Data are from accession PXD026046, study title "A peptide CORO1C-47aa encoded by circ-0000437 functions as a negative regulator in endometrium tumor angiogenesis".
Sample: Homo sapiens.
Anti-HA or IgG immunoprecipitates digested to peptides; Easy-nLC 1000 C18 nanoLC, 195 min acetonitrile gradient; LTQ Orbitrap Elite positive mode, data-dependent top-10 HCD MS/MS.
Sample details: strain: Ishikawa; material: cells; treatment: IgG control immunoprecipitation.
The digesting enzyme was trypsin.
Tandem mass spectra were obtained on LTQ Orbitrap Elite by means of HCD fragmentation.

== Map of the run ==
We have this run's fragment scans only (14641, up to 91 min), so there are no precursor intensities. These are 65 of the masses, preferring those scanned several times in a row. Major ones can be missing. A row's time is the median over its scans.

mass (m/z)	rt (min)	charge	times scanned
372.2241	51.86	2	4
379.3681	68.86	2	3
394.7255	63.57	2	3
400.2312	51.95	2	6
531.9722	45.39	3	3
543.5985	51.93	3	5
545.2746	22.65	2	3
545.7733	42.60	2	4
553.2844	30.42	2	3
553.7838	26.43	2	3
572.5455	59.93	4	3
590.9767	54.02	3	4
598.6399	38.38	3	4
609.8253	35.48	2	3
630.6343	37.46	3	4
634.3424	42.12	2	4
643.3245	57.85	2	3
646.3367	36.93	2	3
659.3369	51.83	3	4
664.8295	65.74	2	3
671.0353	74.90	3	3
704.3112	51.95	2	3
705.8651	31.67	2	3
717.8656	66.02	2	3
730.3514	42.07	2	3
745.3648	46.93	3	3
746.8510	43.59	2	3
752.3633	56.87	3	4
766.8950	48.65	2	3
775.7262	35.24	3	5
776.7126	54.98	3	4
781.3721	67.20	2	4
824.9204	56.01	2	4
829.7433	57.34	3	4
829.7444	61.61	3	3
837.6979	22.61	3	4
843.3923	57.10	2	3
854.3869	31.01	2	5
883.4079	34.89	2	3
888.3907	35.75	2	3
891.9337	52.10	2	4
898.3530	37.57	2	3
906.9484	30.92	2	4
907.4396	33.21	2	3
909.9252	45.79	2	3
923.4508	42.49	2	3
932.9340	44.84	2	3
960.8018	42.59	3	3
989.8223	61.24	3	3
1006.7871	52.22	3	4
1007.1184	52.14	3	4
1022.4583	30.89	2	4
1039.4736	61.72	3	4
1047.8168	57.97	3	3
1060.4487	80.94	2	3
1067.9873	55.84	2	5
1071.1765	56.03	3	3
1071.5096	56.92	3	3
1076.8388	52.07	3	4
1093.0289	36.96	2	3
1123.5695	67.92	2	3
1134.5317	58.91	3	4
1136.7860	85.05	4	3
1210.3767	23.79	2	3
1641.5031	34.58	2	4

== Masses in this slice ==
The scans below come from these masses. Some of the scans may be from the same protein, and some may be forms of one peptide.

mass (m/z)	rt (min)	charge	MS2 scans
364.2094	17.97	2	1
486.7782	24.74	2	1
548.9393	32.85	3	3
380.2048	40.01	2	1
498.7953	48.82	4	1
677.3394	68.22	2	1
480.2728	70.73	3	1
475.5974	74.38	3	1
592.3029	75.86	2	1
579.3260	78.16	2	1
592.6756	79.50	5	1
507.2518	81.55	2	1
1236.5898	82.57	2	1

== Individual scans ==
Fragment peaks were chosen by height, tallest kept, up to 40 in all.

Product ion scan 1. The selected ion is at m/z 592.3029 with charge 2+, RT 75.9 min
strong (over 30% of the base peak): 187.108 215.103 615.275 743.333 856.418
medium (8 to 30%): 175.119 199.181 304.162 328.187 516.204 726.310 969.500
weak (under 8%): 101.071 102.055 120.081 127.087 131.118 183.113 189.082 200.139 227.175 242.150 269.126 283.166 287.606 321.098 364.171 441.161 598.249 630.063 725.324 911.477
Likeliest peptide: DVLLQVD[Dehydrated]DER, 0.45; alternatively DVLLQVDD[Dehydrated]ER, 0.45
Source protein: Myosin-9 (MYH9, P35579)
Matched peaks (top candidate): {"imm. Q": 101.071, "imm. E": 102.055, "y1": 175.119, "a2": 187.108, "LL-CO internal": 199.181, "b2": 215.103, "LL internal": 227.175, "LQ internal": 242.150, "y2": 304.162, "b3": 328.187, "VD[Dehydrated]DE internal": 441.161, "y4": 516.204, "y5-NH3": 598.249, "y5": 615.275, "y6-H2O": 725.324, "y6-NH3": 726.310, "y6": 743.333, "y7": 856.418, "y8": 969.500}

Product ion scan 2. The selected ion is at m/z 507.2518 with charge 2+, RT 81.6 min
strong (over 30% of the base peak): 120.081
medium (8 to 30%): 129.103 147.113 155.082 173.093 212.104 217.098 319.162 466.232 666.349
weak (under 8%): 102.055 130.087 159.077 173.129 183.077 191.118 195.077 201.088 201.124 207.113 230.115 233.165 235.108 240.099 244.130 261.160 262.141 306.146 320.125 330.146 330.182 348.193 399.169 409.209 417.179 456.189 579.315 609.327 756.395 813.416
Likeliest peptide: EAFSLFD[Carbamidomethyl]K, 0.70
Source protein: Calmodulin-1 (CALM1, P0DP23) (or a close relative), if the peptide is right
Matched peaks: {"a1": 102.055, "imm. F": 120.081, "y1-H2O": 129.103, "y1-NH3": 130.087, "y1": 147.113, "a2": 173.093, "SL-CO internal": 173.129, "b2-H2O": 183.077, "b2": 201.088, "SL internal": 201.124, "FS-CO internal": 207.113, "FS-H2O internal": 217.098, "LF-CO internal": 233.165, "FS internal": 235.108, "LF internal": 261.160, "AFS internal": 306.146, "y2": 319.162, "FD[Carbamidomethyl] internal": 320.125, "b3-H2O": 330.146, "FSL-H2O internal": 330.182, "FSL internal": 348.193, "b4-H2O": 417.179, "y3": 466.232, "y4": 579.315, "y5": 666.349, "y6": 813.416}

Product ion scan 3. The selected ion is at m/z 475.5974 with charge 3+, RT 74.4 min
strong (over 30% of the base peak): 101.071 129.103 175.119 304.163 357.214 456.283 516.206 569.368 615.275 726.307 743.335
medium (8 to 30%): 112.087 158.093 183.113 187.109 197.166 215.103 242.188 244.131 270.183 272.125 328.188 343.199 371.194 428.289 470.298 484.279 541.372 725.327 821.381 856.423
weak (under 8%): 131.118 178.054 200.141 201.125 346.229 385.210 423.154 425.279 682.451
Likeliest peptide: LKDVLLQVD[Dehydrated]DER, 0.45; alternatively LKDVLLQVDD[Dehydrated]ER, 0.45
Source protein: Myosin-9 (MYH9, P35579)
Matched peaks (top candidate): {"imm. Q": 101.071, "imm. R-NH3": 112.087, "y1-NH3": 158.093, "y1": 175.119, "DV-CO internal": 187.109, "DV internal": 215.103, "b2": 242.188, "KD internal": 244.131, "y2": 304.163, "DVL internal": 328.188, "KDV internal": 343.199, "b3": 357.214, "a4": 428.289, "b4": 456.283, "y4": 516.206, "a5": 541.372, "b5": 569.368, "y5": 615.275, "b6": 682.451, "y6-H2O": 725.327, "y6-NH3": 726.307, "y6": 743.335, "y7": 856.423}

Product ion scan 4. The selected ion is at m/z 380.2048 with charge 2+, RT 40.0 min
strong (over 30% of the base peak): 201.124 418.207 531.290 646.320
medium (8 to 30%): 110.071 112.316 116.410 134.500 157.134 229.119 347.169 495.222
Likeliest peptide: LDLAGRD, 0.70; alternatively LDIAGRD, 0.25
Source protein: Actin, cytoplasmic 1 (ACTB, P60709) (or a close relative)
Matched peaks (top candidate): {"a2": 201.124, "b2": 229.119, "y3": 347.169, "y4": 418.207, "y5": 531.290, "y6": 646.320}

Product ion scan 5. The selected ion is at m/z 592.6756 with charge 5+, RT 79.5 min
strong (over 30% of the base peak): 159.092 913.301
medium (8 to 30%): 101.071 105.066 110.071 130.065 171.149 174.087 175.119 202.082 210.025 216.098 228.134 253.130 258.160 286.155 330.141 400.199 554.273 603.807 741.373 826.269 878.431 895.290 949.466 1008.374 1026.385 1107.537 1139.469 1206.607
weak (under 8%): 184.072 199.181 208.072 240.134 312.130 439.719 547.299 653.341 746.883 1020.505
Likeliest peptide: VMETSAQSSGDHQEQHVSVQEM[Oxidation]QELK at M+1, 0.55
Source protein: Nucleoprotein TPR (TPR, P12270), if the peptide is right
Matched peaks: {"imm. Q": 101.071, "imm. H": 110.071, "y9²⁺": 554.273, "y10²⁺": 603.807, "y8": 1020.505, "y9": 1107.537, "y10": 1206.607}

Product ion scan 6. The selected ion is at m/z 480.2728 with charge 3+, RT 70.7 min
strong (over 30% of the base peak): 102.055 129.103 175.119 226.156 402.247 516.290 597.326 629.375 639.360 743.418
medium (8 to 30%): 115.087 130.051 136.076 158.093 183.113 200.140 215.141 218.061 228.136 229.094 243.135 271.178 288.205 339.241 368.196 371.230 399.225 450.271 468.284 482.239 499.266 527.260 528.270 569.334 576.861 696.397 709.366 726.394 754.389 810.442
Likeliest peptide: PKLEEVNLNNIR, 0.99
Source protein: Tropomodulin-1 (TMOD1, P28289)
Matched peaks: {"imm. E": 102.055, "y1-NH3": 158.093, "y1": 175.119, "NL-CO internal": 200.140, "LE-CO internal": 215.141, "b2": 226.156, "NL internal": 228.136, "NN internal": 229.094, "LE internal": 243.135, "y2-NH3": 271.178, "y2": 288.205, "b3": 339.241, "KLE internal": 371.230, "y3": 402.247, "b4-H2O": 450.271, "b4": 468.284, "y4-NH3": 499.266, "y4": 516.290, "a5": 569.334, "b5": 597.326, "y5": 629.375, "b6": 696.397, "y6-NH3": 726.394, "y6": 743.418, "b7": 810.442}

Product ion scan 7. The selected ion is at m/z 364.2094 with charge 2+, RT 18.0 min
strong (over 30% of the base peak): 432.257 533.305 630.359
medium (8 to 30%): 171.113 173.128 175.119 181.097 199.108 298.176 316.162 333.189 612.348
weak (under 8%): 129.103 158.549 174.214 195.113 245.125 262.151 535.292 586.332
Likeliest peptide: PPTVASR, 0.99
Source protein: Ladinin-1 (LAD1, O00515)
Matched peaks: {"VA internal": 171.113, "y1": 175.119, "PT-H2O internal": 181.097, "b2": 195.113, "PT internal": 199.108, "y2-NH3": 245.125, "y2": 262.151, "PTV internal": 298.176, "y3-NH3": 316.162, "y3": 333.189, "y4": 432.257, "y5": 533.305, "b6-H2O": 535.292, "y6-H2O": 612.348, "y6": 630.359}

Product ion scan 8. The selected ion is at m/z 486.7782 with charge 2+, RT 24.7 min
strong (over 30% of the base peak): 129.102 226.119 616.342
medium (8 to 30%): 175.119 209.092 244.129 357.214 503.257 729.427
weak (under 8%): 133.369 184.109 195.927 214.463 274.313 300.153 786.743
Likeliest peptide: DKIIVNDR, 0.85
Matched peaks: {"y1": 175.119, "b2-H2O": 226.119, "b2": 244.129, "b3": 357.214, "y4": 503.257, "y5": 616.342, "y6": 729.427}

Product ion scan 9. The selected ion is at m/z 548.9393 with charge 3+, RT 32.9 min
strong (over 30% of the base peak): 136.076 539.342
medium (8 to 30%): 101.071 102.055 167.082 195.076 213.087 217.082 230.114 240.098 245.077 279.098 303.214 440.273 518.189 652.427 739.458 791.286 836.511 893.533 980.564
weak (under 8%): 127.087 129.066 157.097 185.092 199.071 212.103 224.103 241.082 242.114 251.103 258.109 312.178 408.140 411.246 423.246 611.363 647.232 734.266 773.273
Likeliest peptide: QEYDESGPSIVHRK, 0.99
Source protein: Actin, cytoplasmic 1 (ACTB, P60709) (or a close relative)
Matched peaks: {"a1": 101.071, "imm. E": 102.055, "imm. Y": 136.076, "PS-CO internal": 157.097, "PS-H2O internal": 167.082, "PS internal": 185.092, "ES-H2O internal": 199.071, "ES internal": 217.082, "SGP-H2O internal": 224.103, "a2": 230.114, "b2-H2O": 240.098, "b2-NH3": 241.082, "SGP internal": 242.114, "DE internal": 245.077, "YD-CO internal": 251.103, "b2": 258.109, "YD internal": 279.098, "y2": 303.214, "EYD internal": 408.140, "y3-NH3": 423.246, "y3": 440.273, "b4-H2O": 518.189, "y4": 539.342, "b5-H2O": 647.232, "y5": 652.427, "b6-H2O": 734.266, "y6": 739.458, "b7-H2O": 791.286, "y7": 836.511, "y8": 893.533, "y9": 980.564}

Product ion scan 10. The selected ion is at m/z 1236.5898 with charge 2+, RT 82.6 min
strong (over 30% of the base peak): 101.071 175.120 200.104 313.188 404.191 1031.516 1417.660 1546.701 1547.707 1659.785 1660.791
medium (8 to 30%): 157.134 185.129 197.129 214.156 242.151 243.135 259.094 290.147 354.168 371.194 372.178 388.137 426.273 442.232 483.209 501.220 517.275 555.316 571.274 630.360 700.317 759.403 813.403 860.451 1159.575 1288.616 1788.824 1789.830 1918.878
Likeliest peptide: IAQLEEELEEEQGNTELINDR, 0.99
Source protein: Myosin-9 (MYH9, P35579)
Matched peaks: {"imm. Q": 101.071, "a2": 157.134, "y1": 175.120, "b2": 185.129, "AQ internal": 200.104, "QL-CO internal": 214.156, "QL internal": 242.151, "LE internal": 243.135, "EE internal": 259.094, "y2": 290.147, "b3": 313.188, "LEE-H2O internal": 354.168, "QLE internal": 371.194, "LEE internal": 372.178, "EEE internal": 388.137, "y3": 404.191, "b4": 426.273, "AQLE internal": 442.232, "LEEE internal": 501.220, "y4": 517.275, "b5": 555.316, "y5": 630.360, "y6": 759.403, "b7": 813.403, "y7": 860.451, "y9": 1031.516, "y10": 1159.575, "y11": 1288.616, "y12": 1417.660, "y13": 1546.701, "y13 isotope": 1547.707, "y14": 1659.785, "y14 isotope": 1660.791, "y15": 1788.824, "y15 isotope": 1789.830}

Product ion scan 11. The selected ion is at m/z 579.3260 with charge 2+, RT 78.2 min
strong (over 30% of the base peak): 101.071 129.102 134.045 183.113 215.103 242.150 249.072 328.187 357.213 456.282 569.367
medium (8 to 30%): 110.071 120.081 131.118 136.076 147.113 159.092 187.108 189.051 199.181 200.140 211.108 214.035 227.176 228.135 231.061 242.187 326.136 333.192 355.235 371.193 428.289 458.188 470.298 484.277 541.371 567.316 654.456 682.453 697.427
Likeliest peptide: LKDVLLQVDD, 0.99
Source protein: Myosin-9 (MYH9, P35579)
Matched peaks: {"imm. Q": 101.071, "y1": 134.045, "y2-H2O": 231.061, "b2": 242.187, "y2": 249.072, "DVL internal": 328.187, "LLQ internal": 355.235, "b3": 357.213, "a4": 428.289, "b4": 456.282, "y4-H2O": 458.188, "a5": 541.371, "b5": 569.367, "a6": 654.456, "b6": 682.453}

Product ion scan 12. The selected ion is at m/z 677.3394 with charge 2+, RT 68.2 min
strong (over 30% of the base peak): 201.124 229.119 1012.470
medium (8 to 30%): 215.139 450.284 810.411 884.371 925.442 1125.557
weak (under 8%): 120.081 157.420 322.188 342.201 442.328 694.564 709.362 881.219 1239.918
Likeliest peptide: DIISDTSGDFRK, 0.99
Source protein: Annexin A2 (ANXA2, P07355) (or a close relative)
Matched peaks: {"imm. F": 120.081, "a2": 201.124, "b2": 229.119, "b3": 342.201, "y3": 450.284, "y6": 709.362, "y7": 810.411, "y8": 925.442, "y9": 1012.470, "y10": 1125.557}

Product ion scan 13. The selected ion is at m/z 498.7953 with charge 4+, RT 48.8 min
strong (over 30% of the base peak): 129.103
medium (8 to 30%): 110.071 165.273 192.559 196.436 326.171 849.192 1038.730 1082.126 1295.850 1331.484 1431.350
Likeliest peptide: KKPNATRPVTPPRGMITK, 0.60
Source protein: Serine/threonine-protein phosphatase PP1-gamma catalytic subunit (PPP1CC, P36873), if the peptide is right
Matched peaks: {"b2²⁺": 129.103}

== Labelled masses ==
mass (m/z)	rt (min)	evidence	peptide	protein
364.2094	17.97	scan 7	PPTVASR	LAD1
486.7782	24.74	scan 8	DKIIVNDR	-
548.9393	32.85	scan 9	QEYDESGPSIVHRK	ACTB (or a close relative)
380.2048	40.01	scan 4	LDLAGRD (I or L uncertain)	ACTB (or a close relative)
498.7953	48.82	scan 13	KKPNATRPVTPPRGMITK (uncertain)	PPP1CC, if the peptide is right
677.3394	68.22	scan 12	DIISDTSGDFRK	ANXA2 (or a close relative)
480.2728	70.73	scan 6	PKLEEVNLNNIR	TMOD1
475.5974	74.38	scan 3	LKDVLLQVD[Dehydrated]DER (site uncertain)	MYH9
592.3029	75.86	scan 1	DVLLQVD[Dehydrated]DER (site uncertain)	MYH9
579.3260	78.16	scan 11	LKDVLLQVDD	MYH9
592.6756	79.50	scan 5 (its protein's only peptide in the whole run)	VMETSAQSSGDHQEQHVSVQEM[Oxidation]QELK at M+1 (uncertain)	TPR, if the peptide is right (rests on one peptide)
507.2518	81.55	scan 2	EAFSLFD[Carbamidomethyl]K (uncertain)	CALM1 (or a close relative), if the peptide is right
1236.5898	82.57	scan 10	IAQLEEELEEEQGNTELINDR	MYH9

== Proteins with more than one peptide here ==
- Scans 1, 3, 10 and 11: 4 peptides of Myosin-9 (MYH9, P35579). These scans cover residues 1731-1751 and 1844-1855 of its 1960 residues.
- Scans 4 and 9: 2 peptides of Actin, cytoplasmic 1 (ACTB, P60709). These scans cover residues 178-184 and 360-373 of its 375 residues. Each could also come from a close relative.